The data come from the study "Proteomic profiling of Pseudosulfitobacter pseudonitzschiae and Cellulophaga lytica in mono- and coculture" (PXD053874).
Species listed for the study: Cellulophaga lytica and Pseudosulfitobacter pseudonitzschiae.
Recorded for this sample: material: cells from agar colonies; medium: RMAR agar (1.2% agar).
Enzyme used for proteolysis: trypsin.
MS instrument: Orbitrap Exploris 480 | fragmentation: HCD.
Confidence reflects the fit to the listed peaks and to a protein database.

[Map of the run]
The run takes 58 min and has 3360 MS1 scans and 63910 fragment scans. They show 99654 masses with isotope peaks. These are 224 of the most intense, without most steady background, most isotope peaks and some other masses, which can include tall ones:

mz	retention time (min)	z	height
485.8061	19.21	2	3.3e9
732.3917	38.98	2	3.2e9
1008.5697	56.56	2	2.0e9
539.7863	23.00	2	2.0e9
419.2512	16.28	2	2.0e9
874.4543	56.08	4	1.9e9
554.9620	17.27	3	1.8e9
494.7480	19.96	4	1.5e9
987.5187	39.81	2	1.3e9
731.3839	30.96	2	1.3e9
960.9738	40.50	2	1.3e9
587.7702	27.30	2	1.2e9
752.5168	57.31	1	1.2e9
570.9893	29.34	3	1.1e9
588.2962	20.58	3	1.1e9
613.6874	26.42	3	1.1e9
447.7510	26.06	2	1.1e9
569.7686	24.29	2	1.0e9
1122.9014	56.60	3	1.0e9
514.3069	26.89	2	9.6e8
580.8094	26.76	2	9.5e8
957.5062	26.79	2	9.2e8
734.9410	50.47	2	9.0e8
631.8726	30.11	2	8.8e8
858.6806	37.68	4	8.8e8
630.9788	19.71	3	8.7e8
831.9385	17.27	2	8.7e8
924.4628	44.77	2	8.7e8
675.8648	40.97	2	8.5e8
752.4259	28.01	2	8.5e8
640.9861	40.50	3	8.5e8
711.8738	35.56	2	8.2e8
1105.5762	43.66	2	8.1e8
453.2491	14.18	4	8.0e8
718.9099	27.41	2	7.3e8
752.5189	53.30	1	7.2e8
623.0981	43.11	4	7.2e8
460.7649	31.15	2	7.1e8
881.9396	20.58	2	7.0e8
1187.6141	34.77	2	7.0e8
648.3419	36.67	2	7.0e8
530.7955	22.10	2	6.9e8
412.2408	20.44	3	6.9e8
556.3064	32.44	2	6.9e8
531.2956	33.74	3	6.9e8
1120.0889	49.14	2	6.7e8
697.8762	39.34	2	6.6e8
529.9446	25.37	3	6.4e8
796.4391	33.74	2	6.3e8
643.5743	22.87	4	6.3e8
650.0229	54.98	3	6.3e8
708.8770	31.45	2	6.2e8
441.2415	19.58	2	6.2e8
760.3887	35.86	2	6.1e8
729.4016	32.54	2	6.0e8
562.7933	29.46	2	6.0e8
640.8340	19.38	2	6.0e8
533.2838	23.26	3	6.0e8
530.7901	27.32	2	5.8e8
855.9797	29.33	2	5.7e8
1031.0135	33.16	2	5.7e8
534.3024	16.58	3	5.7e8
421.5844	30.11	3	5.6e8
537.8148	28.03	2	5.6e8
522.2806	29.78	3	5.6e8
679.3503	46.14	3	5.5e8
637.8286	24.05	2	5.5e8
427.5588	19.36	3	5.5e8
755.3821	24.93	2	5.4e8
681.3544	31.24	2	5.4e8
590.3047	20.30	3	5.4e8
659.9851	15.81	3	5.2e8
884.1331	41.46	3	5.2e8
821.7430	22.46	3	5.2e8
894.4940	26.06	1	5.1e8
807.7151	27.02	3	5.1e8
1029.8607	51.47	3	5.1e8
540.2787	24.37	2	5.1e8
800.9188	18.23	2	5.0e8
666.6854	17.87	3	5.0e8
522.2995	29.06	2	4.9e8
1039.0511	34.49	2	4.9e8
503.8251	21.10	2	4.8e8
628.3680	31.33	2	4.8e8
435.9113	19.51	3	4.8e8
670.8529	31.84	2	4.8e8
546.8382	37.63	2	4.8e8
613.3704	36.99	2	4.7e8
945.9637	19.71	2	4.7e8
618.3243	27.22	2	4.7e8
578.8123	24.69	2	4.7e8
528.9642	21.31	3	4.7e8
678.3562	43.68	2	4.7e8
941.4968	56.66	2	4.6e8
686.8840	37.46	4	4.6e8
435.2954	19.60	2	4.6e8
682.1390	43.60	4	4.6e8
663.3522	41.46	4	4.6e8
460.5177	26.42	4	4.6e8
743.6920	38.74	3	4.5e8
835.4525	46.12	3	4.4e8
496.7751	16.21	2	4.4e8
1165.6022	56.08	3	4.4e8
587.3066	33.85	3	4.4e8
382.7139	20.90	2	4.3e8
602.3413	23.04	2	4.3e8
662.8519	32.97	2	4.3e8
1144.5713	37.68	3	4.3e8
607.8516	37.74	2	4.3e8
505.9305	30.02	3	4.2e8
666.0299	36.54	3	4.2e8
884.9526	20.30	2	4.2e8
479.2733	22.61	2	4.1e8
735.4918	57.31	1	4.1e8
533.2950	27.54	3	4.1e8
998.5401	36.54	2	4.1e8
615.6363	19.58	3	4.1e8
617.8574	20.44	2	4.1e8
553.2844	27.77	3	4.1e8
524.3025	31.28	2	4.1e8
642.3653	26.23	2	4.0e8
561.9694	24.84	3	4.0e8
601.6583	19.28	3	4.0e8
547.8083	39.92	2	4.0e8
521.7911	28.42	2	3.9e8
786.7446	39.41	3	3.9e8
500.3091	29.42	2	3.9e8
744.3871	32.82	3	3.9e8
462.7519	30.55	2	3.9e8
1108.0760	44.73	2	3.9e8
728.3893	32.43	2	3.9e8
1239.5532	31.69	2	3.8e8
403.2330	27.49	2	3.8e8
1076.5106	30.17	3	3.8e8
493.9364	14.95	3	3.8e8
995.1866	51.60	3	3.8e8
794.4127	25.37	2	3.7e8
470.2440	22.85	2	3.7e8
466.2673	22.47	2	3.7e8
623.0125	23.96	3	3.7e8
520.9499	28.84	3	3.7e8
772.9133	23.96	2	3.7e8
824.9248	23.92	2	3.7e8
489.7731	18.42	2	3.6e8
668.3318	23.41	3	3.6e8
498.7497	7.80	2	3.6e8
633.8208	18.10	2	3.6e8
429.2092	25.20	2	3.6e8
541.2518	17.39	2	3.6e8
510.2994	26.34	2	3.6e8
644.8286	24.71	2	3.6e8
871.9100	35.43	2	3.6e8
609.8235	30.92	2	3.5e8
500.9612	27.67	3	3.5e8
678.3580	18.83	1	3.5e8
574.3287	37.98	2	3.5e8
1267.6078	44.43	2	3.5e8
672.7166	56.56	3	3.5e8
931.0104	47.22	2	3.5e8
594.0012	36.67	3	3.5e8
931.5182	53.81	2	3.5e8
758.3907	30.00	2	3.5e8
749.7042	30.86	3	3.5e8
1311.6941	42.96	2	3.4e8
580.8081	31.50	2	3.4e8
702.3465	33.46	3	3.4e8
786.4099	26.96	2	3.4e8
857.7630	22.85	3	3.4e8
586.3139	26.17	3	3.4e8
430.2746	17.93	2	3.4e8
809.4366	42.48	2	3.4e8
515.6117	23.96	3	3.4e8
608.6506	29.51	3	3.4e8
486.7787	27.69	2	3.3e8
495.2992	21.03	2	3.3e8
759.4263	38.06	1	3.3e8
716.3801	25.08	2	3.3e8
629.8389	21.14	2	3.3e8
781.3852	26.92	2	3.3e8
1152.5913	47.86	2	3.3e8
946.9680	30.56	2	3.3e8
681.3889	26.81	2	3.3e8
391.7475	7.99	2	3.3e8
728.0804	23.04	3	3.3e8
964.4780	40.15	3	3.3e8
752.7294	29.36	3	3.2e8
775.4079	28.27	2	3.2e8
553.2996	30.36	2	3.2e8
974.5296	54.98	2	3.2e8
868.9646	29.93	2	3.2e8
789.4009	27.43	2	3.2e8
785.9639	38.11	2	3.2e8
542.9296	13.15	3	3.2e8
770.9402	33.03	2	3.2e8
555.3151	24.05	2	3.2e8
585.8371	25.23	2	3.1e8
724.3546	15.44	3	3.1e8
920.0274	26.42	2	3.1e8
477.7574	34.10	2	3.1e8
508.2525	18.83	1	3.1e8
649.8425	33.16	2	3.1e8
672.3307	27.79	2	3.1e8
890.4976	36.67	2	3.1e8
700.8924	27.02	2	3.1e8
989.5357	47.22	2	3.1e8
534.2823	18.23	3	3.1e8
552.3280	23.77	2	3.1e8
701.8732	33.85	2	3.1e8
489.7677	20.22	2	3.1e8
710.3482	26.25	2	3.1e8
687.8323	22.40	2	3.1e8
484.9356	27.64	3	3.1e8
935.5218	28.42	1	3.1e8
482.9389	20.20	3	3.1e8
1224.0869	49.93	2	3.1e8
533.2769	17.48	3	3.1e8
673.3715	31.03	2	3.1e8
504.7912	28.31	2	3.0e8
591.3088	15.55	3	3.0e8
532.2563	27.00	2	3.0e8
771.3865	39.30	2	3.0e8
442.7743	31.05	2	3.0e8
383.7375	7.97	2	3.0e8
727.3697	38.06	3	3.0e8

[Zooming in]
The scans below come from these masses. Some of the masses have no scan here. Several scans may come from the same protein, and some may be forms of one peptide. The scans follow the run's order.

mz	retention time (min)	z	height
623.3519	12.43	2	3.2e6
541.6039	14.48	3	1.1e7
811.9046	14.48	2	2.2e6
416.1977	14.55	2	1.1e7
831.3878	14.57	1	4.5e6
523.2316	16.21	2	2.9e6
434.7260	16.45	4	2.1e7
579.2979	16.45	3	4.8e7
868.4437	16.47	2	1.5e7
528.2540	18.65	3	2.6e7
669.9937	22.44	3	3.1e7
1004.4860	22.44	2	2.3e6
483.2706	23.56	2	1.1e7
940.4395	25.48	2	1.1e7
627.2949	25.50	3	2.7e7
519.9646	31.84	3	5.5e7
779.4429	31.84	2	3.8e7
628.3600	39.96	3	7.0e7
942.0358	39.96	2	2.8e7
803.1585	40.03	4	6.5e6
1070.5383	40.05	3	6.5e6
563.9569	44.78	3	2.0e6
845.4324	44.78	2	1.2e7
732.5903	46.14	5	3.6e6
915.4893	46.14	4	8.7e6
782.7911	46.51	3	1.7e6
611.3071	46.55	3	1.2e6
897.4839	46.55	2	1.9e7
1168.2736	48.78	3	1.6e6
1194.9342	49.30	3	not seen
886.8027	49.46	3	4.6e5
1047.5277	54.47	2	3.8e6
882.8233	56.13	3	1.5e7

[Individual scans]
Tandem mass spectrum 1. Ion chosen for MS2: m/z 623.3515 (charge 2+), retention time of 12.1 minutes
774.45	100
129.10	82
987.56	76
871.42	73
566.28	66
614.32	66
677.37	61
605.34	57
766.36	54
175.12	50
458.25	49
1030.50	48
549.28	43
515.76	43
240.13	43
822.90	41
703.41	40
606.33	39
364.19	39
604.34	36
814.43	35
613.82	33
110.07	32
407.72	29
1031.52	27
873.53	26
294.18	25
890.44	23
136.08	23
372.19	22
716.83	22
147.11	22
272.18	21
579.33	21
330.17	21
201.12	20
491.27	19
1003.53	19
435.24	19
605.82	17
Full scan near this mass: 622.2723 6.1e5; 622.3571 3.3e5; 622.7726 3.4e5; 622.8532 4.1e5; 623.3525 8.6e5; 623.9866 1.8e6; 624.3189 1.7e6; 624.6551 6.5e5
Peptide: EKNVAVLQSTR isolated at M+1
Confidence in the match: high, 90%
Marked peaks: 774.45 (y7); 987.56 (y9); 605.34 (y5 iso1); 175.12 (y1); 240.13 (b2-H2O); 703.41 (y6); 604.34 (y5); 372.19 (b3)

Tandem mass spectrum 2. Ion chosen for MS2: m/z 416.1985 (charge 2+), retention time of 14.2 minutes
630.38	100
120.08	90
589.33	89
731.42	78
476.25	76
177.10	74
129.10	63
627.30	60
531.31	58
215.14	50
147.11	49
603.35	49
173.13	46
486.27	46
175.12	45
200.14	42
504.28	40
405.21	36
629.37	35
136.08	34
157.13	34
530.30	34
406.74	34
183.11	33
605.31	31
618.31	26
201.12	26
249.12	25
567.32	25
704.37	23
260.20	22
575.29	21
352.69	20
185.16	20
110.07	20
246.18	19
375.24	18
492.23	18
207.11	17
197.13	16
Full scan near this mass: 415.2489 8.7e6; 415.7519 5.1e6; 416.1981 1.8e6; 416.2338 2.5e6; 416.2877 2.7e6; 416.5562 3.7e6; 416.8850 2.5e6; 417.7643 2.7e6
Peptide: GFSTYEK
Confidence in the match: high, 90%
Marked peaks: 120.08 (imm(F)); 177.10 (a2); 129.10 (y1-H2O); 627.30 (y5); 147.11 (y1); 136.08 (imm(Y))

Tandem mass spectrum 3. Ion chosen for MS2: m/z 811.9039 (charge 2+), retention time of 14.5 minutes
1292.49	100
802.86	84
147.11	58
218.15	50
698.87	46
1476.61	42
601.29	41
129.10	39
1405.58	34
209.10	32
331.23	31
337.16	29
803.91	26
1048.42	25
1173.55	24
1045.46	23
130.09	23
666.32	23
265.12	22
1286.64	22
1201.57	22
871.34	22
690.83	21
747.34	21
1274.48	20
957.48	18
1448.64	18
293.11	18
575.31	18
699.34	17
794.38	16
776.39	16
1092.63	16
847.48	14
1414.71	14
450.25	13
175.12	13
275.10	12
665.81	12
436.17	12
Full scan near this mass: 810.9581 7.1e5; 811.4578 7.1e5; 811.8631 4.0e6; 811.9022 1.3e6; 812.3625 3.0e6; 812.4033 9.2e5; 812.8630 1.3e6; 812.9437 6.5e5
Peptide: AHQLKDTDVNYYR
Confidence in the match: very high, 99%
Marked peaks: 209.10 (b2); 337.16 (b3); 1173.55 (y9); 1045.46 (y8); 1286.64 (y10); 699.34 (y11-NH3²⁺); 776.39 (y12²⁺); 1414.71 (y11); 450.25 (b4); 175.12 (y1)

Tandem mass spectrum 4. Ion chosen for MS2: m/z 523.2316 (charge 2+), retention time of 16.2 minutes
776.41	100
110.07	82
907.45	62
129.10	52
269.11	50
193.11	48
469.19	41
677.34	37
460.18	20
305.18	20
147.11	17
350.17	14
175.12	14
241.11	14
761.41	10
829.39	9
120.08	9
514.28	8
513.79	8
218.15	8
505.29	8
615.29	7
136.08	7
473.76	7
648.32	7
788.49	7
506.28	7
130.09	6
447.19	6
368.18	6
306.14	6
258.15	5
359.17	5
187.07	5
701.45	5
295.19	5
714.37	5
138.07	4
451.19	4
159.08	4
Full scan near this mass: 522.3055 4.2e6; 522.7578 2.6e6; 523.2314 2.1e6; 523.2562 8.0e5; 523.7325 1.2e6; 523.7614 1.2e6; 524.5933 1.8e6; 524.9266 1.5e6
Peptide: DTDVNYYR
Confidence in the match: high, 90%
Marked peaks: 175.12 (y1); 829.39 (y6); 615.29 (y4); 136.08 (imm(Y)); 714.37 (y5)
Probably co-isolated: HMVGNMLSR (2+, m/z 522.76): 269.11 (b2); 368.18 (b3); 677.34 (y6); 776.41 (y7); 907.45 (y8)

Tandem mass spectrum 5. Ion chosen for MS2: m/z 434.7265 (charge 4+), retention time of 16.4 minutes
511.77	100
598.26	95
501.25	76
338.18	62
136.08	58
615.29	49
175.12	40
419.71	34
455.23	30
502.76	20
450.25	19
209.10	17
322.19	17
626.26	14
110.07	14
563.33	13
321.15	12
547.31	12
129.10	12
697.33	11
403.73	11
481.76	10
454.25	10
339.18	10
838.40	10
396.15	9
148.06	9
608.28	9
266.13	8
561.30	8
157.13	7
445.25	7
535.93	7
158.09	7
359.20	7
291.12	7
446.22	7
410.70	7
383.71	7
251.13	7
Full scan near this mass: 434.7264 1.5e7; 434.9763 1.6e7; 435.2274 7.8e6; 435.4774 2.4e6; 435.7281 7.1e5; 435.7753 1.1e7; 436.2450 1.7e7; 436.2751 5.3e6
Compared with scan 3, this peptide measures about 113.08 Da heavier. Shared peaks include scan 3's y1. Shifted by that mass: that scan's b2 to 322.19 (b3 here), b3 to 450.25 (b4 here), b4 to 563.33 (b5 here).
Peptide: IAHQLKDTDVNYYR
Confidence in the match: very high, 99%
Marked peaks: 511.77 (b9²⁺); 598.26 (y4-NH3); 501.25 (y3); 338.18 (y2); 136.08 (imm(Y)); 615.29 (y4); 175.12 (y1); 502.76 (b9-H2O²⁺); 450.25 (b4); 209.10 (int. AH); 322.19 (b3); 110.07 (imm(H)); 563.33 (b5); 321.15 (y2-NH3); 697.33 (y5-NH3); 403.73 (b7²⁺); 454.25 (b8²⁺); 266.13 (int. HQ); 561.30 (b10²⁺); 157.13 (a2); 445.25 (b8-H2O²⁺); 158.09 (y1-NH3); 251.13 (y3²⁺)

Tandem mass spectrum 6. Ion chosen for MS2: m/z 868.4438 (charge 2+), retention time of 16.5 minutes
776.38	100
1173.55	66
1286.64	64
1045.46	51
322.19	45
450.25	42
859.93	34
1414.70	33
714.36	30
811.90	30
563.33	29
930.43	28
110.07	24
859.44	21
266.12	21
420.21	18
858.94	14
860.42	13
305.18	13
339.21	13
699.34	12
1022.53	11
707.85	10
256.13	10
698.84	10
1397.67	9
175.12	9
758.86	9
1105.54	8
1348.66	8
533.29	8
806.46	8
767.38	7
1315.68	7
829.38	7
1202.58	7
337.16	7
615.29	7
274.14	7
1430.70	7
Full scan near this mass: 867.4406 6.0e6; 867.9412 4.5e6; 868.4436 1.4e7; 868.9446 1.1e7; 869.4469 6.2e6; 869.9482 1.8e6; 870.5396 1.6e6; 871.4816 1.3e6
Same neutral mass as scan 5, in a different charge state and at about the same time. The peaks in common include scan 5's b3, b4, b5, y1 and y4.
Peptide: IAHQLKDTDVNYYR
Confidence in the match: very high, 99%
Marked peaks: 776.38 (y12²⁺); 1173.55 (y9); 1286.64 (y10); 1045.46 (y8); 322.19 (b3); 450.25 (b4); 859.93 (prec-NH3²⁺); 1414.70 (y11); 714.36 (y5); 811.90 (y13²⁺); 563.33 (b5); 930.43 (y7); 110.07 (imm(H)); 859.44 (prec-H2O²⁺); 266.12 (int. HQ); 699.34 (y11-NH3²⁺); 1022.53 (b9); 707.85 (y11²⁺); 698.84 (y11-H2O²⁺); 1397.67 (y11-NH3); 175.12 (y1); 806.46 (b7); 767.38 (y12-H2O²⁺); 829.38 (y6); 337.16 (int. AHQ); 615.29 (y4)

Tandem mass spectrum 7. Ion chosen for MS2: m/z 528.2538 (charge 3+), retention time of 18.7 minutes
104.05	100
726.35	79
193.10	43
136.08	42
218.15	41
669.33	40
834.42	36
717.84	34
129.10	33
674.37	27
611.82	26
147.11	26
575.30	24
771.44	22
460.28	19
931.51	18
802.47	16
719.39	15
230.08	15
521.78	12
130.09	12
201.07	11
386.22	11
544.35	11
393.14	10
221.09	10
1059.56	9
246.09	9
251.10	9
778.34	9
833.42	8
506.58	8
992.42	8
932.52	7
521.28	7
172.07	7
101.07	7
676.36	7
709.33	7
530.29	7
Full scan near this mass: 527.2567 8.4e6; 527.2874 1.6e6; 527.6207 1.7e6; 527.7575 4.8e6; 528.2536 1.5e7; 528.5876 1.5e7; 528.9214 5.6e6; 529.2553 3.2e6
Peptide: unidentified

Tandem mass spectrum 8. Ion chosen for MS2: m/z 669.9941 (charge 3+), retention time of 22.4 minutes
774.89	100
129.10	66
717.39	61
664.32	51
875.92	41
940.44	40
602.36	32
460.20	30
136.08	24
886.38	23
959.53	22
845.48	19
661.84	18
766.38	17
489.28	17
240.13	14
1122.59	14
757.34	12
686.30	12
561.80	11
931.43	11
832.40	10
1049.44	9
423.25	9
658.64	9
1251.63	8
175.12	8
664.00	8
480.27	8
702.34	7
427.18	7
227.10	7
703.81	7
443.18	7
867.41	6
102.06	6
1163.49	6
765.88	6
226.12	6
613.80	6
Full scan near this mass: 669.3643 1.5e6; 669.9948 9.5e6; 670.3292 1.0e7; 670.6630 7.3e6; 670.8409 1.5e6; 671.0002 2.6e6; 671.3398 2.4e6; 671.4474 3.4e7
Peptide: KESDPEAEYNKDLSNLR
Confidence in the match: very high, 99%
Marked peaks: 774.89 (y13²⁺); 717.39 (y6); 664.32 (prec-NH3³⁺); 875.92 (y15²⁺); 940.44 (y16²⁺); 602.36 (y5); 460.20 (b4); 136.08 (imm(Y)); 886.38 (b8); 959.53 (y8); 845.48 (y7); 661.84 (y11²⁺); 766.38 (y13-NH3²⁺); 489.28 (y4); 240.13 (b2-H2O); 1122.59 (y9); 757.34 (b7); 686.30 (b6); 561.80 (y9²⁺); 931.43 (y16-H2O²⁺); 832.40 (y14²⁺); 1049.44 (b9); 423.25 (y7²⁺); 1251.63 (y10); 175.12 (y1); 480.27 (y8²⁺); 427.18 (int. PEAE); 227.10 (int. PE); 703.81 (b12²⁺); 443.18 (b4-NH3); 867.41 (y15-NH3²⁺); 102.06 (imm(E)); 1163.49 (b10); 765.88 (y13-H2O²⁺)

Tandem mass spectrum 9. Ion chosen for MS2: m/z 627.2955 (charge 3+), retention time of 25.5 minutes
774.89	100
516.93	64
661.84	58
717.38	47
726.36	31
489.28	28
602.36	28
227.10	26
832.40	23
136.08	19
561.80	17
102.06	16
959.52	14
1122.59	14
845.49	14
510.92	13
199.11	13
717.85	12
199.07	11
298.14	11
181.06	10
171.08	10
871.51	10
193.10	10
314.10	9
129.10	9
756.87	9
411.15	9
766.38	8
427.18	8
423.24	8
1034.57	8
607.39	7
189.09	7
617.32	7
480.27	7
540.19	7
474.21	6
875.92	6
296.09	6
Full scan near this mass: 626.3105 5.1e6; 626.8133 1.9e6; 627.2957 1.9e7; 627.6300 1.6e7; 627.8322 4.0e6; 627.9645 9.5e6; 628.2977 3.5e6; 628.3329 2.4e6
Against scan 8, the neutral mass is about 128.10 Da lighter. Recurring here: that scan's y8, y8²⁺, y9, y9²⁺, y11²⁺, y13²⁺, y14²⁺ and y15²⁺.
Peptide: ESDPEAEYNKDLSNLR
Confidence in the match: very high, 99%
Marked peaks: 774.89 (y13²⁺); 516.93 (y13³⁺); 661.84 (y11²⁺); 717.38 (y6); 726.36 (y12²⁺); 489.28 (y4); 602.36 (y5); 227.10 (int. PE); 832.40 (y14²⁺); 136.08 (imm(Y)); 561.80 (y9²⁺); 102.06 (a1); 959.52 (y8); 1122.59 (y9); 845.49 (y7); 199.11 (int. PE-CO); 717.85 (y12-NH3²⁺); 199.07 (b2-H2O); 298.14 (int. PEA); 314.10 (b3-H2O); 411.15 (b4-H2O); 766.38 (y13-NH3²⁺); 427.18 (int. PEAE); 423.24 (y7²⁺); 189.09 (a2); 617.32 (y10-H2O²⁺); 480.27 (y8²⁺); 540.19 (b5-H2O); 875.92 (y15²⁺)

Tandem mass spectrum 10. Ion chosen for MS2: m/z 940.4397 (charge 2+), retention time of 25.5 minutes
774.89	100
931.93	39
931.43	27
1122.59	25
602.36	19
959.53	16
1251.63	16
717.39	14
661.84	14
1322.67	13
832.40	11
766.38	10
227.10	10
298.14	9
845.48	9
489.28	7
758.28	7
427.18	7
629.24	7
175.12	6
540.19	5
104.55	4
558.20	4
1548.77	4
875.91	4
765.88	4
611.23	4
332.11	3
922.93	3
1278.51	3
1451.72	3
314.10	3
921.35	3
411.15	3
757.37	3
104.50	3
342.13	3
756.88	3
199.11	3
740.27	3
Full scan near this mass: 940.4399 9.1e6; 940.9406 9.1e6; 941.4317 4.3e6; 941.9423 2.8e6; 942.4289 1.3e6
Same neutral mass as scan 9, at another charge and at about the same time. The peaks in common include scan 9's y6, y7, y8, y9, y11²⁺, y13²⁺, y14²⁺ and y15²⁺.
Peptide: ESDPEAEYNKDLSNLR
Confidence in the match: very high, 99%
Marked peaks: 774.89 (y13²⁺); 931.93 (prec-H2O²⁺ iso1); 931.43 (prec-H2O²⁺); 1122.59 (y9); 602.36 (y5); 959.53 (y8); 1251.63 (y10); 717.39 (y6); 661.84 (y11²⁺); 1322.67 (y11); 832.40 (y14²⁺); 766.38 (y13-NH3²⁺); 227.10 (int. PE); 298.14 (int. PEA); 845.48 (y7); 489.28 (y4); 758.28 (b7); 427.18 (int. PEAE); 629.24 (b6); 175.12 (y1); 540.19 (b5-H2O); 558.20 (b5); 1548.77 (y13); 875.91 (y15²⁺); 765.88 (y13-H2O²⁺); 611.23 (b6-H2O); 332.11 (b3); 1278.51 (b11); 1451.72 (y12); 314.10 (b3-H2O); 921.35 (b8); 411.15 (b4-H2O); 342.13 (int. DPE); 199.11 (int. PE-CO); 740.27 (b7-H2O)

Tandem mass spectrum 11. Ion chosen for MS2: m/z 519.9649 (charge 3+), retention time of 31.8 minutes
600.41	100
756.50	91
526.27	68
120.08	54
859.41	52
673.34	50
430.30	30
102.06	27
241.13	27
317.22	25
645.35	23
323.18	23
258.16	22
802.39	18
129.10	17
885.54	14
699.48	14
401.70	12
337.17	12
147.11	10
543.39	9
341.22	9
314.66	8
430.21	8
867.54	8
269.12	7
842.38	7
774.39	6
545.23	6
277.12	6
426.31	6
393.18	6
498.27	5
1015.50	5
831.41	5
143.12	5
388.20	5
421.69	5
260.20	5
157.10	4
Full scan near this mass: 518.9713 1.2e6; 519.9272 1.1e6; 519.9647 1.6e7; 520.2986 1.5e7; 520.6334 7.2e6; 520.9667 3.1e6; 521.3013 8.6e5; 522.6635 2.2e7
Peptide: TRPGNFEGVGILGLK
Confidence in the match: very high, 99%
Marked peaks: 600.41 (y6); 756.50 (y8); 526.27 (b5); 120.08 (imm(F)); 859.41 (b8); 673.34 (b6); 430.30 (y4); 102.06 (imm(E)); 241.13 (b2-NH3); 317.22 (y3); 645.35 (a6); 258.16 (b2); 802.39 (b7); 129.10 (y1-H2O); 885.54 (y9); 699.48 (y7); 401.70 (b7²⁺); 337.17 (b6²⁺); 147.11 (y1); 543.39 (y5); 341.22 (int. GILG); 430.21 (b8²⁺); 867.54 (y9-H2O); 269.12 (int. PGN); 842.38 (b8-NH3); 774.39 (a7); 545.23 (int. PGNFE); 277.12 (int. FE); 393.18 (b7-NH3²⁺); 1015.50 (b10); 831.41 (a8); 421.69 (b8-NH3²⁺); 260.20 (y2); 157.10 (int. GV)

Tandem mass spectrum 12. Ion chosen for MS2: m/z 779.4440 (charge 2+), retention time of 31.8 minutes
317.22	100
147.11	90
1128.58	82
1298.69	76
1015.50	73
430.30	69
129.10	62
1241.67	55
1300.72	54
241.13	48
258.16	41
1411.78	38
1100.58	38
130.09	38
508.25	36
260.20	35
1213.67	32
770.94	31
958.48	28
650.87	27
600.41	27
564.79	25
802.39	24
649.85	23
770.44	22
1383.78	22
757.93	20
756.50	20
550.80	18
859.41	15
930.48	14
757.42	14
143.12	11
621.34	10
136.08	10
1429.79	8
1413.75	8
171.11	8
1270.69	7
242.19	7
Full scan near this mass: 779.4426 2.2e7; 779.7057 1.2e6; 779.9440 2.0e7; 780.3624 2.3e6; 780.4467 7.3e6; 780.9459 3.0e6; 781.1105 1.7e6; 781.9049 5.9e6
Same neutral mass as scan 11, at another charge and at about the same time. Recurring here: scan 11's b8, b10, y1, y2, y3, y4, y6 and y8.
Peptide: TRPGNFEGVGILGLK
Confidence in the match: very high, 99%
Marked peaks: 317.22 (y3); 147.11 (y1); 1128.58 (b11); 1298.69 (b13); 1015.50 (b10); 430.30 (y4); 129.10 (y1-H2O); 1241.67 (b12); 1300.72 (y13); 241.13 (b2-NH3); 258.16 (b2); 1411.78 (b14); 1100.58 (a11); 130.09 (y1-NH3); 508.25 (b10²⁺); 260.20 (y2); 1213.67 (a12); 770.94 (prec-NH3²⁺); 958.48 (b9); 650.87 (y13²⁺); 600.41 (y6); 564.79 (b11²⁺); 802.39 (b7); 649.85 (b13²⁺); 770.44 (prec-H2O²⁺); 1383.78 (a14); 756.50 (y8); 859.41 (b8); 930.48 (a9); 143.12 (int. GI-CO); 621.34 (b12²⁺); 171.11 (int. GI); 1270.69 (a13); 242.19 (y2-H2O)

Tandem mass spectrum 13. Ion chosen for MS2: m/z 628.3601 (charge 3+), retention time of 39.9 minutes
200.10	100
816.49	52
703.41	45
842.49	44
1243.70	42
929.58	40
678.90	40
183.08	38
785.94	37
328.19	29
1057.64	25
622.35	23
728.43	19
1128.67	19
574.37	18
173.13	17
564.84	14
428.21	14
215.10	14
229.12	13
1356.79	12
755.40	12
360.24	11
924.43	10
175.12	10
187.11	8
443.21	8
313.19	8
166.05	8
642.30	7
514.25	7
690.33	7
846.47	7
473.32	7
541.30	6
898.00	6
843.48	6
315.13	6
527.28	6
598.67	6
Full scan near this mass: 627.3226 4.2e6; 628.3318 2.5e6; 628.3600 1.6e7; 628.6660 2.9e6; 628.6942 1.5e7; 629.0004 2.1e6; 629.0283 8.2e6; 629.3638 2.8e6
Peptide: AQIDVIDAQLIETLGKR
Confidence in the match: very high, 99%
Marked peaks: 200.10 (b2); 816.49 (y7); 703.41 (y6); 842.49 (y15²⁺); 1243.70 (y11); 929.58 (y8); 678.90 (y12²⁺); 183.08 (b2-NH3); 785.94 (y14²⁺); 328.19 (int. IDV); 1057.64 (y9); 622.35 (y11²⁺); 728.43 (y13²⁺); 1128.67 (y10); 574.37 (y5); 564.84 (y10²⁺); 428.21 (b4); 215.10 (int. DV); 229.12 (int. ID); 1356.79 (y12); 755.40 (b7); 360.24 (y3); 175.12 (y1); 187.11 (int. DV-CO); 443.21 (int. DVID); 313.19 (b3); 846.47 (b16-NH3²⁺); 473.32 (y4); 898.00 (y16-NH3²⁺); 315.13 (int. DAQ); 527.28 (b5)

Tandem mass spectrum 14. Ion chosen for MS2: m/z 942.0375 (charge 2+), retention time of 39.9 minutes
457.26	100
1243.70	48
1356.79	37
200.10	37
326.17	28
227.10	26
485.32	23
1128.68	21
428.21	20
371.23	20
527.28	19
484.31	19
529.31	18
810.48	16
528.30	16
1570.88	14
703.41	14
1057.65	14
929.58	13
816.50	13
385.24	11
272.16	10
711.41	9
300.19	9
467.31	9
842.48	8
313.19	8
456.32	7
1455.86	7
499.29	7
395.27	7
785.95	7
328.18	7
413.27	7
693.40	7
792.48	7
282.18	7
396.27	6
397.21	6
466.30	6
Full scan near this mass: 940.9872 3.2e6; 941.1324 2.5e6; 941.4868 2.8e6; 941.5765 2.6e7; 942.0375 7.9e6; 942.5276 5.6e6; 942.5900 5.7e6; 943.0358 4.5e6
Same neutral mass as scan 13, in a different charge state and at about the same time. Recurring here: that scan's y7, y8, y9, y10, y11, y12, y14²⁺ and y15²⁺.
Peptide: AQIDVIDAQLIETLGKR
Confidence in the match: very high, 99%
Marked peaks: 457.26 (int. LIET); 1243.70 (y11); 1356.79 (y12); 200.10 (b2); 1128.68 (y10); 428.21 (b4); 527.28 (b5); 1570.88 (y14); 703.41 (y6); 1057.65 (y9); 929.58 (y8); 816.50 (y7); 272.16 (int. TLG); 842.48 (y15²⁺); 313.19 (b3); 1455.86 (y13); 499.29 (a5); 785.95 (y14²⁺); 328.18 (int. IDV)

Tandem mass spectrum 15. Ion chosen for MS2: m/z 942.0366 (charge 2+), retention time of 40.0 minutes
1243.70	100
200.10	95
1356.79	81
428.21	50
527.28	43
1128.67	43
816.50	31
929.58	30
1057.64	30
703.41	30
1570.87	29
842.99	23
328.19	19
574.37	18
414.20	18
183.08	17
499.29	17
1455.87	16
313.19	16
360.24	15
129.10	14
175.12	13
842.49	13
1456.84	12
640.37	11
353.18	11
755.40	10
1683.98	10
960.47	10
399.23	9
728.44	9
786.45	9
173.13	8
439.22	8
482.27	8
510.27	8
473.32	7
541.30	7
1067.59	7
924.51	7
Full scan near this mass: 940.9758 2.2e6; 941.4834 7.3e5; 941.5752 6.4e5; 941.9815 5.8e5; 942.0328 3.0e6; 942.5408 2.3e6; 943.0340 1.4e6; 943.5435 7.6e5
The same neutral mass as scan 13, in a different charge state and at about the same time. Shared peaks include scan 13's y7, y8, y9, y10, y11, y12, y13²⁺ and y15²⁺.
Peptide: AQIDVIDAQLIETLGKR
Confidence in the match: very high, 99%
Marked peaks: 1243.70 (y11); 200.10 (b2); 1356.79 (y12); 428.21 (b4); 527.28 (b5); 1128.67 (y10); 816.50 (y7); 929.58 (y8); 1057.64 (y9); 703.41 (y6); 1570.87 (y14); 842.99 (y15²⁺ iso1); 328.19 (int. IDV); 574.37 (y5); 183.08 (b2-NH3); 499.29 (a5); 1455.87 (y13); 313.19 (b3); 360.24 (y3); 175.12 (y1); 842.49 (y15²⁺); 640.37 (b6); 755.40 (b7); 1683.98 (y15); 399.23 (int. VIDA); 728.44 (y13²⁺); 510.27 (b5-NH3); 473.32 (y4); 1067.59 (b10)

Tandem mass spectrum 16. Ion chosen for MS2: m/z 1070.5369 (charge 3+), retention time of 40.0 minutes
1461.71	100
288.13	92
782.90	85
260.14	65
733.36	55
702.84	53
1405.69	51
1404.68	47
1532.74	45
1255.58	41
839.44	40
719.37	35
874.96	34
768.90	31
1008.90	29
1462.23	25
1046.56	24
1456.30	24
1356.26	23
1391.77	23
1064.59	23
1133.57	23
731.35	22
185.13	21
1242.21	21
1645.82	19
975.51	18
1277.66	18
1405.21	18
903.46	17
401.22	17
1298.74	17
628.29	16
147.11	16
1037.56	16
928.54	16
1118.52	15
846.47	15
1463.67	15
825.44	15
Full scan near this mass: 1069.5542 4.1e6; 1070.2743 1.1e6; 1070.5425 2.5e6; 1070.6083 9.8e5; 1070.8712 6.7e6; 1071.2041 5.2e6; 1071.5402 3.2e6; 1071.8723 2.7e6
Peptide: TWLDDMKLDHPLVIAGPC[+71.0371]SAETEEQVLK
Confidence in the match: high, 90%
Marked peaks: 1461.71 (y13); 288.13 (b2); 782.90 (b13²⁺); 260.14 (a2); 733.36 (b12²⁺); 702.84 (y12²⁺); 1405.69 (y12 iso1); 1404.68 (y12); 1532.74 (y14); 1255.58 (b10); 839.44 (b14²⁺); 874.96 (b15²⁺); 1046.56 (y19²⁺); 1133.57 (y10); 731.35 (y13²⁺); 185.13 (int. IA); 1645.82 (y15); 975.51 (y8); 1405.21 (y25²⁺); 903.46 (b16²⁺); 401.22 (b3); 628.29 (b10²⁺); 147.11 (y1); 1118.52 (b9); 846.47 (y7)

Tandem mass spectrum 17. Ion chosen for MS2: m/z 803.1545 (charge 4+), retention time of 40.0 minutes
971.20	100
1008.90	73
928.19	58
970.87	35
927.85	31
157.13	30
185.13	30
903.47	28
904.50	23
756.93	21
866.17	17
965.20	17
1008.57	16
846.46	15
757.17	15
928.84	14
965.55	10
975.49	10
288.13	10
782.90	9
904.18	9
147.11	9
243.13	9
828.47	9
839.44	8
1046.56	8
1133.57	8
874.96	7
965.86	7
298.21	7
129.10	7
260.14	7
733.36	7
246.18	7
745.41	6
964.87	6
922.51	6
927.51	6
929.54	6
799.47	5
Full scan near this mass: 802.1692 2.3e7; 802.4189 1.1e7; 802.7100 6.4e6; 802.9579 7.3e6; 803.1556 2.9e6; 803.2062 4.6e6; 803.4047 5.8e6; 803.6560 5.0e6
The same neutral mass as scan 16, in a different charge state and at about the same time. Recurring here: that scan's b14²⁺, b15²⁺, b16²⁺, y1, y7, y8, y10 and y19²⁺.
Peptide: TWLDDMKLDHPLVIAGPC[+71.0371]SAETEEQVLK
Confidence in the match: high, 90%
Marked peaks: 903.47 (b16²⁺); 846.46 (y7); 975.49 (y8); 288.13 (b2); 782.90 (b13²⁺); 147.11 (y1); 839.44 (b14²⁺); 1046.56 (y19²⁺); 1133.57 (y10); 874.96 (b15²⁺); 129.10 (y1-H2O); 260.14 (a2); 733.36 (b12²⁺); 745.41 (y6)

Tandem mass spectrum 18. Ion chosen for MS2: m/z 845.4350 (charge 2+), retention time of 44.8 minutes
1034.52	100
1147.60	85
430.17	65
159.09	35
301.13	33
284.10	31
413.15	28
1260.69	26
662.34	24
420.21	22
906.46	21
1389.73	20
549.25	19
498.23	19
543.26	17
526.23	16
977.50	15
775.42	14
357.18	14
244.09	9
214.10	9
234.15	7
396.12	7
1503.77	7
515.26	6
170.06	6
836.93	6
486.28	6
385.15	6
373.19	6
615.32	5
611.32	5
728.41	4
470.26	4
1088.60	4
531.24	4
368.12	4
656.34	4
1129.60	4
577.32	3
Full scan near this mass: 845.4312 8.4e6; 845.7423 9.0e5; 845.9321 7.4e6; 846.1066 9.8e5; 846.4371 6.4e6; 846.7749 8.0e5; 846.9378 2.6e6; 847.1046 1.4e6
Peptide: WNEILGAMILEGESK
Confidence in the match: very high, 99%
Marked peaks: 1034.52 (y10); 1147.60 (y11); 430.17 (b3); 159.09 (imm(W)); 301.13 (b2); 284.10 (b2-NH3); 413.15 (b3-NH3); 1260.69 (y12); 662.34 (y6); 420.21 (y4); 906.46 (y8); 1389.73 (y13); 549.25 (y5); 543.26 (b4); 526.23 (b4-NH3); 977.50 (y9); 775.42 (y7); 357.18 (int. NEI); 244.09 (int. NE); 234.15 (y2); 1503.77 (y14); 515.26 (a4); 373.19 (int. LGAM); 470.26 (int. NEIL); 531.24 (y5-H2O); 656.34 (b5); 1129.60 (y11-H2O)

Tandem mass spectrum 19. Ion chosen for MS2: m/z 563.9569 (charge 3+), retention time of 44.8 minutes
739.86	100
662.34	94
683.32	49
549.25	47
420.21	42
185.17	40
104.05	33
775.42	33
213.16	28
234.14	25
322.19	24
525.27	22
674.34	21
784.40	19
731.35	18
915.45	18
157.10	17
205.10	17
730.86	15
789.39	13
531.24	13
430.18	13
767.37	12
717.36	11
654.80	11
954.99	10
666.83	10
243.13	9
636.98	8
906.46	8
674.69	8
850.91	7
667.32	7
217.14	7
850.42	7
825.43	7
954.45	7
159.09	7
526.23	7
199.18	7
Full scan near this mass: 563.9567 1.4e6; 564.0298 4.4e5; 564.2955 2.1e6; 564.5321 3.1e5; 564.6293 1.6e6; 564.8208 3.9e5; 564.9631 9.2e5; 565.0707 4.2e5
Same neutral mass as scan 18, at another charge and at about the same time. Recurring here: scan 18's b3, y2, y4, y5, y6, y7 and y8.
Peptide: WNEILGAMILEGESK
Confidence in the match: very high, 99%
Marked peaks: 662.34 (y6); 549.25 (y5); 420.21 (y4); 104.05 (imm(M)); 775.42 (y7); 234.14 (y2); 784.40 (b7); 915.45 (b8); 531.24 (y5-H2O); 430.18 (b3); 767.37 (b7-NH3); 243.13 (int. EI); 906.46 (y8); 159.09 (imm(W)); 526.23 (b4-NH3)

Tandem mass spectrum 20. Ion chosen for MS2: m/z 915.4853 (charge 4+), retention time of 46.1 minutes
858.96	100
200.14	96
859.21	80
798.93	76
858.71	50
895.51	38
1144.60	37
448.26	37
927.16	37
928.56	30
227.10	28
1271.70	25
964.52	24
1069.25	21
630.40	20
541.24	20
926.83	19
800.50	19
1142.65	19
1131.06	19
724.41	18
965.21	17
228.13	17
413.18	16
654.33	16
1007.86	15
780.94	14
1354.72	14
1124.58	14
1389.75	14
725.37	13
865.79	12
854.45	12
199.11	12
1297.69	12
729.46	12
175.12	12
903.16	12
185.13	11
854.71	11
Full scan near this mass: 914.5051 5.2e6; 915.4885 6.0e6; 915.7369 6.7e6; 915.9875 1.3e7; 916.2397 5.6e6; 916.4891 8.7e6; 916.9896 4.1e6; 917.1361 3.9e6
Peptide: NIPEWQLAIEFQNRFPDLPLINDPSHITGKR
Confidence in the match: high, 90%
Marked peaks: 200.14 (a2); 895.51 (y8); 1144.60 (y29³⁺); 448.26 (y8²⁺); 927.16 (y24³⁺ iso1); 964.52 (y25³⁺); 1069.25 (y27³⁺); 541.24 (int. PEWQ); 926.83 (y24³⁺); 724.41 (y13²⁺); 228.13 (b2); 413.18 (int. PEW); 654.33 (int. PEWQL); 780.94 (y14²⁺); 1124.58 (y10); 1389.75 (y24²⁺); 725.37 (int. PEWQLA); 1297.69 (y22²⁺); 175.12 (y1); 903.16 (y23³⁺)

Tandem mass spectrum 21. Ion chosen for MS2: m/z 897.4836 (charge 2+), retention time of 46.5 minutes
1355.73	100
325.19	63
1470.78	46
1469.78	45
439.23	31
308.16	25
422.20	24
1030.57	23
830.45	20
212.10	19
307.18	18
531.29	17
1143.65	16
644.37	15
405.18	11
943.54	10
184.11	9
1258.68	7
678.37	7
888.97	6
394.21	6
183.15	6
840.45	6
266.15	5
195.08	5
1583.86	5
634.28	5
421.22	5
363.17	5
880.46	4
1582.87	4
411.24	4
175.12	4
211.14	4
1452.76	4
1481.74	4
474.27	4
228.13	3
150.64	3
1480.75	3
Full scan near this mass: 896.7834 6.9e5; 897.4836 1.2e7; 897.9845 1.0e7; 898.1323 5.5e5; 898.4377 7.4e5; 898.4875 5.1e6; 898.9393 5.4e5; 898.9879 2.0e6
Peptide: NPINPDLSLWLGGIER
Confidence in the match: very high, 99%
Marked peaks: 1355.73 (y12); 325.19 (b3); 1470.78 (y13 iso1); 1469.78 (y13); 439.23 (b4); 308.16 (b3-NH3); 422.20 (b4-NH3); 1030.57 (y9); 830.45 (y7); 212.10 (b2); 307.18 (b3-H2O); 531.29 (y5); 1143.65 (y10); 644.37 (y6); 943.54 (y8); 184.11 (a2); 1258.68 (y11); 678.37 (y12²⁺); 888.97 (prec-NH3²⁺); 183.15 (int. PI-CO); 840.45 (y15²⁺); 195.08 (b2-NH3); 1583.86 (y14 iso1); 634.28 (b6-NH3); 421.22 (b4-H2O); 1582.87 (y14); 411.24 (a4); 175.12 (y1); 211.14 (int. PI); 474.27 (y4); 228.13 (int. IN)

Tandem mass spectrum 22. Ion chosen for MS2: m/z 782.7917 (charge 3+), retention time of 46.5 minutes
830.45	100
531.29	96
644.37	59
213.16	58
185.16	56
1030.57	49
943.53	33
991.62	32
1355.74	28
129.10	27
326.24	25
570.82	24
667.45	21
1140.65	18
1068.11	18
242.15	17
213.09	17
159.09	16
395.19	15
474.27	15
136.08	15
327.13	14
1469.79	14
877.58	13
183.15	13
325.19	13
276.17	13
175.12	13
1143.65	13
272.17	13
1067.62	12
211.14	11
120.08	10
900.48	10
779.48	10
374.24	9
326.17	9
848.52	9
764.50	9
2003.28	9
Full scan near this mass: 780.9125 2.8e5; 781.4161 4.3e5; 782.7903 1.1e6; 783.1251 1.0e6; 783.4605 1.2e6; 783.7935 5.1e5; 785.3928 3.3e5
Compared with scan 21, the neutral mass is about 552.40 Da heavier. The peaks in common include that scan's y5, y6, y7, y8, y9, y10, y12 and y13. Moved by the same mass: that scan's b2 to 764.50 (b7 here), b3 to 877.58 (b8 here), b4 to 991.62 (b9 here).
Peptide: IVLVKNPINPDLSLWLGGIER
Confidence in the match: very high, 99%
Marked peaks: 830.45 (y7); 531.29 (y5); 644.37 (y6); 213.16 (b2); 185.16 (a2); 1030.57 (y9); 943.53 (y8); 991.62 (b9); 1355.74 (y12); 326.24 (b3); 667.45 (b6); 213.09 (int. PD); 159.09 (imm(W)); 474.27 (y4); 327.13 (int. NPD); 1469.79 (y13); 877.58 (b8); 183.15 (int. PI-CO); 325.19 (int. NPI); 175.12 (y1); 1143.65 (y10); 1067.62 (y19²⁺); 211.14 (int. PI); 374.24 (b7-NH3²⁺); 326.17 (int. PDL); 764.50 (b7)

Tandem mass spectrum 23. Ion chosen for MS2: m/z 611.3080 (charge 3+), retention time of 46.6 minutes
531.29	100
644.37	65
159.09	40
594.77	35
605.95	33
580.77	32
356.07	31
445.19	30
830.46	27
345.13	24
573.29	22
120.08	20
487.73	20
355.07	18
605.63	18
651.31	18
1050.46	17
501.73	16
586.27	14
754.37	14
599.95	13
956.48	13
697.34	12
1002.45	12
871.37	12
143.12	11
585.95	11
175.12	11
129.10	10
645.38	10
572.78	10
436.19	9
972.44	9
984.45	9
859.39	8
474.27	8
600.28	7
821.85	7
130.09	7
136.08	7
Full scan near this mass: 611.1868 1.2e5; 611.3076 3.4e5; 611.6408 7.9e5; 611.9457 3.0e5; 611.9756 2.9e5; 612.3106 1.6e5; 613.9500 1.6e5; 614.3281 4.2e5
Peptide: NPINPDLSLWLGGIER, carrying a calcium ion in place of two protons (+37.947 Da) at an undetermined site
Confidence in the match: low, 40%
Marked peaks: 531.29 (y5); 644.37 (y6); 159.09 (imm(W)); 830.46 (y7); 573.29 (y15³⁺); 605.63 (prec-NH3³⁺); 754.37 (y13²⁺); 697.34 (y12²⁺); 1002.45 (b9); 871.37 (b8-H2O); 175.12 (y1); 984.45 (b9-H2O); 474.27 (y4)

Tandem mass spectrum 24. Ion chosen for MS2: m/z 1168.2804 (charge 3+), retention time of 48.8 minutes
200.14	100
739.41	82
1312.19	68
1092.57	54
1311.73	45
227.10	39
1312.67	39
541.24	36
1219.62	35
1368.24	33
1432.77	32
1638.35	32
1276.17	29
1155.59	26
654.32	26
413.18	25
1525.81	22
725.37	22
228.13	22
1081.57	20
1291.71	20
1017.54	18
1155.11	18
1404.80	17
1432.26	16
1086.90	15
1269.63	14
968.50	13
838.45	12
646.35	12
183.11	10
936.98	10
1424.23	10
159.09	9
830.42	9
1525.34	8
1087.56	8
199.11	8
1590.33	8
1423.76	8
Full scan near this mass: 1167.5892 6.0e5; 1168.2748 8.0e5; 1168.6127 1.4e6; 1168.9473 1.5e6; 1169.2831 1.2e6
Relative to scan 20, this peptide measures about 156.09 Da lighter. Shared peaks include scan 20's b2. Moved by the same mass, divided by the ion's charge: that scan's y8 to 739.41 (y7 here), y10 to 968.50 (y9 here), y13²⁺ to 646.35 (y12²⁺ here), y22²⁺ to 1219.62 (y21²⁺ here), y29³⁺ to 1092.57 (y28³⁺ here).
Peptide: NIPEWQLAIEFQNRFPDLPLINDPSHITGK
Confidence in the match: high, 90%
Marked peaks: 200.14 (a2); 739.41 (y7); 1092.57 (y28³⁺); 227.10 (int. PE); 541.24 (int. PEWQ); 1219.62 (y21²⁺); 1368.24 (y24²⁺); 1432.77 (y25²⁺ iso1); 1638.35 (y28²⁺); 1276.17 (y22²⁺); 654.32 (int. PEWQL); 413.18 (int. PEW); 725.37 (int. PEWQLA); 228.13 (b2); 1081.57 (y10); 1291.71 (y12); 1017.54 (y18²⁺); 1155.11 (y20²⁺); 1404.80 (y13); 1432.26 (y25²⁺); 968.50 (y9); 646.35 (y12²⁺); 159.09 (imm(W)); 199.11 (int. PE-CO); 1423.76 (y25-NH3²⁺)

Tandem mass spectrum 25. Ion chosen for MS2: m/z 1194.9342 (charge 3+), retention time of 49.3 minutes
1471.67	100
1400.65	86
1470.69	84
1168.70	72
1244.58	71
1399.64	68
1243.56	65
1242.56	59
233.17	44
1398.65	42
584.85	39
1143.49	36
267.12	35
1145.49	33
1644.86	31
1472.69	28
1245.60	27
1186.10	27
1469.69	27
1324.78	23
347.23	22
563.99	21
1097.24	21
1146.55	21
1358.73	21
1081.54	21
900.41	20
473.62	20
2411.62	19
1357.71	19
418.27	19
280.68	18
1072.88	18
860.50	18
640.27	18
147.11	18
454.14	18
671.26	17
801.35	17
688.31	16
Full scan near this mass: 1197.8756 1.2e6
Peptide: unidentified

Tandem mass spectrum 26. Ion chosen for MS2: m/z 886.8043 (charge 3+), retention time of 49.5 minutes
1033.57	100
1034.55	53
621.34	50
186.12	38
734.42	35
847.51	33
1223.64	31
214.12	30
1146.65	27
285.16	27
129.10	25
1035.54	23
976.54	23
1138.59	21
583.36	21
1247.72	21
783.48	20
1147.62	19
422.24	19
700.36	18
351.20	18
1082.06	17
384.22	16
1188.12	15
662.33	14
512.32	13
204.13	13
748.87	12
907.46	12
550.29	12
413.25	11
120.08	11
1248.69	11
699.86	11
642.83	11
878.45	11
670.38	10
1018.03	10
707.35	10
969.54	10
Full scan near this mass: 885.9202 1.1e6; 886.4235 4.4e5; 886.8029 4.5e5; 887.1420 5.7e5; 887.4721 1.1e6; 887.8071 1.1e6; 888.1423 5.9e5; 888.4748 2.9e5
Peptide: NVAVLQSTRWNEILGAMILEGESK
Confidence in the match: high, 90%
Marked peaks: 186.12 (a2); 214.12 (b2); 285.16 (b3); 129.10 (y1-H2O); 1138.59 (b10-NH3); 1147.62 (y11); 700.36 (b12²⁺ iso1); 384.22 (b4); 662.33 (y6); 699.86 (b12²⁺); 969.54 (b9)

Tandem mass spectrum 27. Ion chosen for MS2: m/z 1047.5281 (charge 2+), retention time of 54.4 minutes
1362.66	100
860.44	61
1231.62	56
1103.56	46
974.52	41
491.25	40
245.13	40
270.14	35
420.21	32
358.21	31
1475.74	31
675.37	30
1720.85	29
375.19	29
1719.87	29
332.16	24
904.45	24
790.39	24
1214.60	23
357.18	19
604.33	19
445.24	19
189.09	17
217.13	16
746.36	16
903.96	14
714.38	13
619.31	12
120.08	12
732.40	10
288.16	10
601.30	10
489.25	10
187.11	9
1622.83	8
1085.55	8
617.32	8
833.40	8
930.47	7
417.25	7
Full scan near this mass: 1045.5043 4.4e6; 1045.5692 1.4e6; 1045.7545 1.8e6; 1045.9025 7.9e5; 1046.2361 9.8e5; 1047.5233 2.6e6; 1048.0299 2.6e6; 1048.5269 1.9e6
Peptide: TSVSPFIMQEIADALAGTDK
Confidence in the match: very high, 99%
Marked peaks: 1362.66 (y13); 860.44 (y16²⁺); 1231.62 (y12); 1103.56 (y11); 974.52 (y10); 491.25 (y5); 245.13 (int. PF); 270.14 (b3-H2O); 420.21 (y4); 358.21 (int. PFI); 1475.74 (y14); 675.37 (y7); 375.19 (b4); 1719.87 (y16); 332.16 (int. SPF); 904.45 (y17²⁺ iso1); 790.39 (y8); 1214.60 (y12-NH3); 357.18 (b4-H2O); 604.33 (y6); 445.24 (int. SPFI); 189.09 (b2); 217.13 (int. PF-CO); 746.36 (int. PFIMQE); 903.96 (y17²⁺); 714.38 (b7-H2O); 619.31 (b6); 120.08 (imm(F)); 732.40 (b7); 288.16 (b3); 601.30 (b6-H2O); 489.25 (int. PFIM); 187.11 (int. SV); 1085.55 (y11-H2O); 617.32 (int. PFIMQ)

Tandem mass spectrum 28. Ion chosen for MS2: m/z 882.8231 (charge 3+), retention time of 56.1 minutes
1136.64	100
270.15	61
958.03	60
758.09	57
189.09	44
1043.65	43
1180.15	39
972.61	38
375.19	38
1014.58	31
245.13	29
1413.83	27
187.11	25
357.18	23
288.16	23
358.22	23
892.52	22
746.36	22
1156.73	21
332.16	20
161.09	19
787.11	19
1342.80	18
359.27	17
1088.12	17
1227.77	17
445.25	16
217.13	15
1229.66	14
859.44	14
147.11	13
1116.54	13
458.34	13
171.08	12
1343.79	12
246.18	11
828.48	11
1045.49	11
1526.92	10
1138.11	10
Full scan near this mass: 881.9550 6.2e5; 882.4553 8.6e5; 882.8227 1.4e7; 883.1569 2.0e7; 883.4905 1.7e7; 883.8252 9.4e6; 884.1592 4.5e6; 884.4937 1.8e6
Compared with scan 27, the neutral mass is about 552.41 Da heavier. Recurring here: that scan's b2, b3 and b4. Shifted by that mass: that scan's y4 to 972.61 (y9 here), y5 to 1043.65 (y10 here), y6 to 1156.73 (y11 here), y7 to 1227.77 (y12 here), y8 to 1342.80 (y13 here).
Peptide: TSVSPFIMQEIADALAGTDKIVLVK
Confidence in the match: very high, 99%
Marked peaks: 1136.64 (y21²⁺); 270.15 (b3-H2O); 958.03 (y18²⁺); 189.09 (b2); 1043.65 (y10); 1180.15 (y22²⁺); 972.61 (y9); 375.19 (b4); 1014.58 (y19²⁺); 245.13 (int. PF); 1413.83 (y14); 187.11 (int. SV); 357.18 (b4-H2O); 288.16 (b3); 358.22 (int. PFI); 892.52 (y17²⁺); 746.36 (int. PFIMQE); 1156.73 (y11); 332.16 (int. SPF); 161.09 (a2); 787.11 (y22³⁺); 1342.80 (y13); 359.27 (y3); 1088.12 (y20²⁺); 1227.77 (y12); 445.25 (int. SPFI); 217.13 (int. PF-CO); 147.11 (y1); 458.34 (y4); 171.08 (b2-H2O); 246.18 (y2); 828.48 (y16²⁺); 1526.92 (y15)

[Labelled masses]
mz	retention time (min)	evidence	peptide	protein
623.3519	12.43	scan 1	EKNVAVLQSTR isolated at M+1	chorismate mutase (F0RDP7)
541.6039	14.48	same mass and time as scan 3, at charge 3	AHQLKDTDVNYYR	chorismate mutase (F0RDP7)
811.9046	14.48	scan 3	AHQLKDTDVNYYR	chorismate mutase (F0RDP7)
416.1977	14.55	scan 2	GFSTYEK	chorismate mutase (F0RDP7)
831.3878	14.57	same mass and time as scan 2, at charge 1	GFSTYEK	chorismate mutase (F0RDP7)
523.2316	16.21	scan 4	DTDVNYYR	chorismate mutase (F0RDP7)
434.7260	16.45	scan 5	IAHQLKDTDVNYYR	chorismate mutase (F0RDP7)
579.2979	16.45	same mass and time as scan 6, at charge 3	IAHQLKDTDVNYYR	chorismate mutase (F0RDP7)
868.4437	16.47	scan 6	IAHQLKDTDVNYYR	chorismate mutase (F0RDP7)
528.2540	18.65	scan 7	not assigned	-
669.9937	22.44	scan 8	KESDPEAEYNKDLSNLR	chorismate mutase (F0RDP7)
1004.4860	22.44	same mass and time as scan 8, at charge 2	KESDPEAEYNKDLSNLR	chorismate mutase (F0RDP7)
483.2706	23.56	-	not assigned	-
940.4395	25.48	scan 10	ESDPEAEYNKDLSNLR	chorismate mutase (F0RDP7)
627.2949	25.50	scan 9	ESDPEAEYNKDLSNLR	chorismate mutase (F0RDP7)
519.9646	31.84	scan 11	TRPGNFEGVGILGLK	chorismate mutase (F0RDP7)
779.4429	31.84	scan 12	TRPGNFEGVGILGLK	chorismate mutase (F0RDP7)
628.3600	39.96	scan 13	AQIDVIDAQLIETLGKR	chorismate mutase (F0RDP7)
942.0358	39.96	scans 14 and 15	AQIDVIDAQLIETLGKR	chorismate mutase (F0RDP7)
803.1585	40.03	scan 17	TWLDDMKLDHPLVIAGPC[+71.0371]SAETEEQVLK	chorismate mutase (F0RDP7)
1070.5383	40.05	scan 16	TWLDDMKLDHPLVIAGPC[+71.0371]SAETEEQVLK	chorismate mutase (F0RDP7)
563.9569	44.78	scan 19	WNEILGAMILEGESK	chorismate mutase (F0RDP7)
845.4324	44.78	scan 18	WNEILGAMILEGESK	chorismate mutase (F0RDP7)
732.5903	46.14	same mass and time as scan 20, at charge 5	NIPEWQLAIEFQNRFPDLPLINDPSHITGKR	chorismate mutase (F0RDP7)
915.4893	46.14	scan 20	NIPEWQLAIEFQNRFPDLPLINDPSHITGKR	chorismate mutase (F0RDP7)
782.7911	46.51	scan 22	IVLVKNPINPDLSLWLGGIER	chorismate mutase (F0RDP7)
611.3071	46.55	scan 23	NPINPDLSLWLGGIER with a calcium ion in place of two protons (+37.947 Da) (unlocalised) (only a guess)	chorismate mutase (F0RDP7), if the peptide is right
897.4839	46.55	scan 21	NPINPDLSLWLGGIER	chorismate mutase (F0RDP7)
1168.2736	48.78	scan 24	NIPEWQLAIEFQNRFPDLPLINDPSHITGK	chorismate mutase (F0RDP7)
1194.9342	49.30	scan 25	not assigned	-
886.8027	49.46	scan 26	NVAVLQSTRWNEILGAMILEGESK	chorismate mutase (F0RDP7)
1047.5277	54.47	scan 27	TSVSPFIMQEIADALAGTDK	chorismate mutase (F0RDP7)
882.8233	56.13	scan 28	TSVSPFIMQEIADALAGTDKIVLVK	chorismate mutase (F0RDP7)

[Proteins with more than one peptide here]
- Scans 1, 2, 3, 4, 5, 6, 8, 9, 10, 11, 12, 13, 14, 15, 16, 17, 18, 19, 20, 21, 22, 24, 26, 27 and 28: 18 peptides of chorismate mutase (Celly_1986, F0RDP7). These scans cover residues 9-50, 58-72, 112-152, 167-173, 178-208, 261-294 and 307-332 of its 360 residues. Scan 23 may belong here too.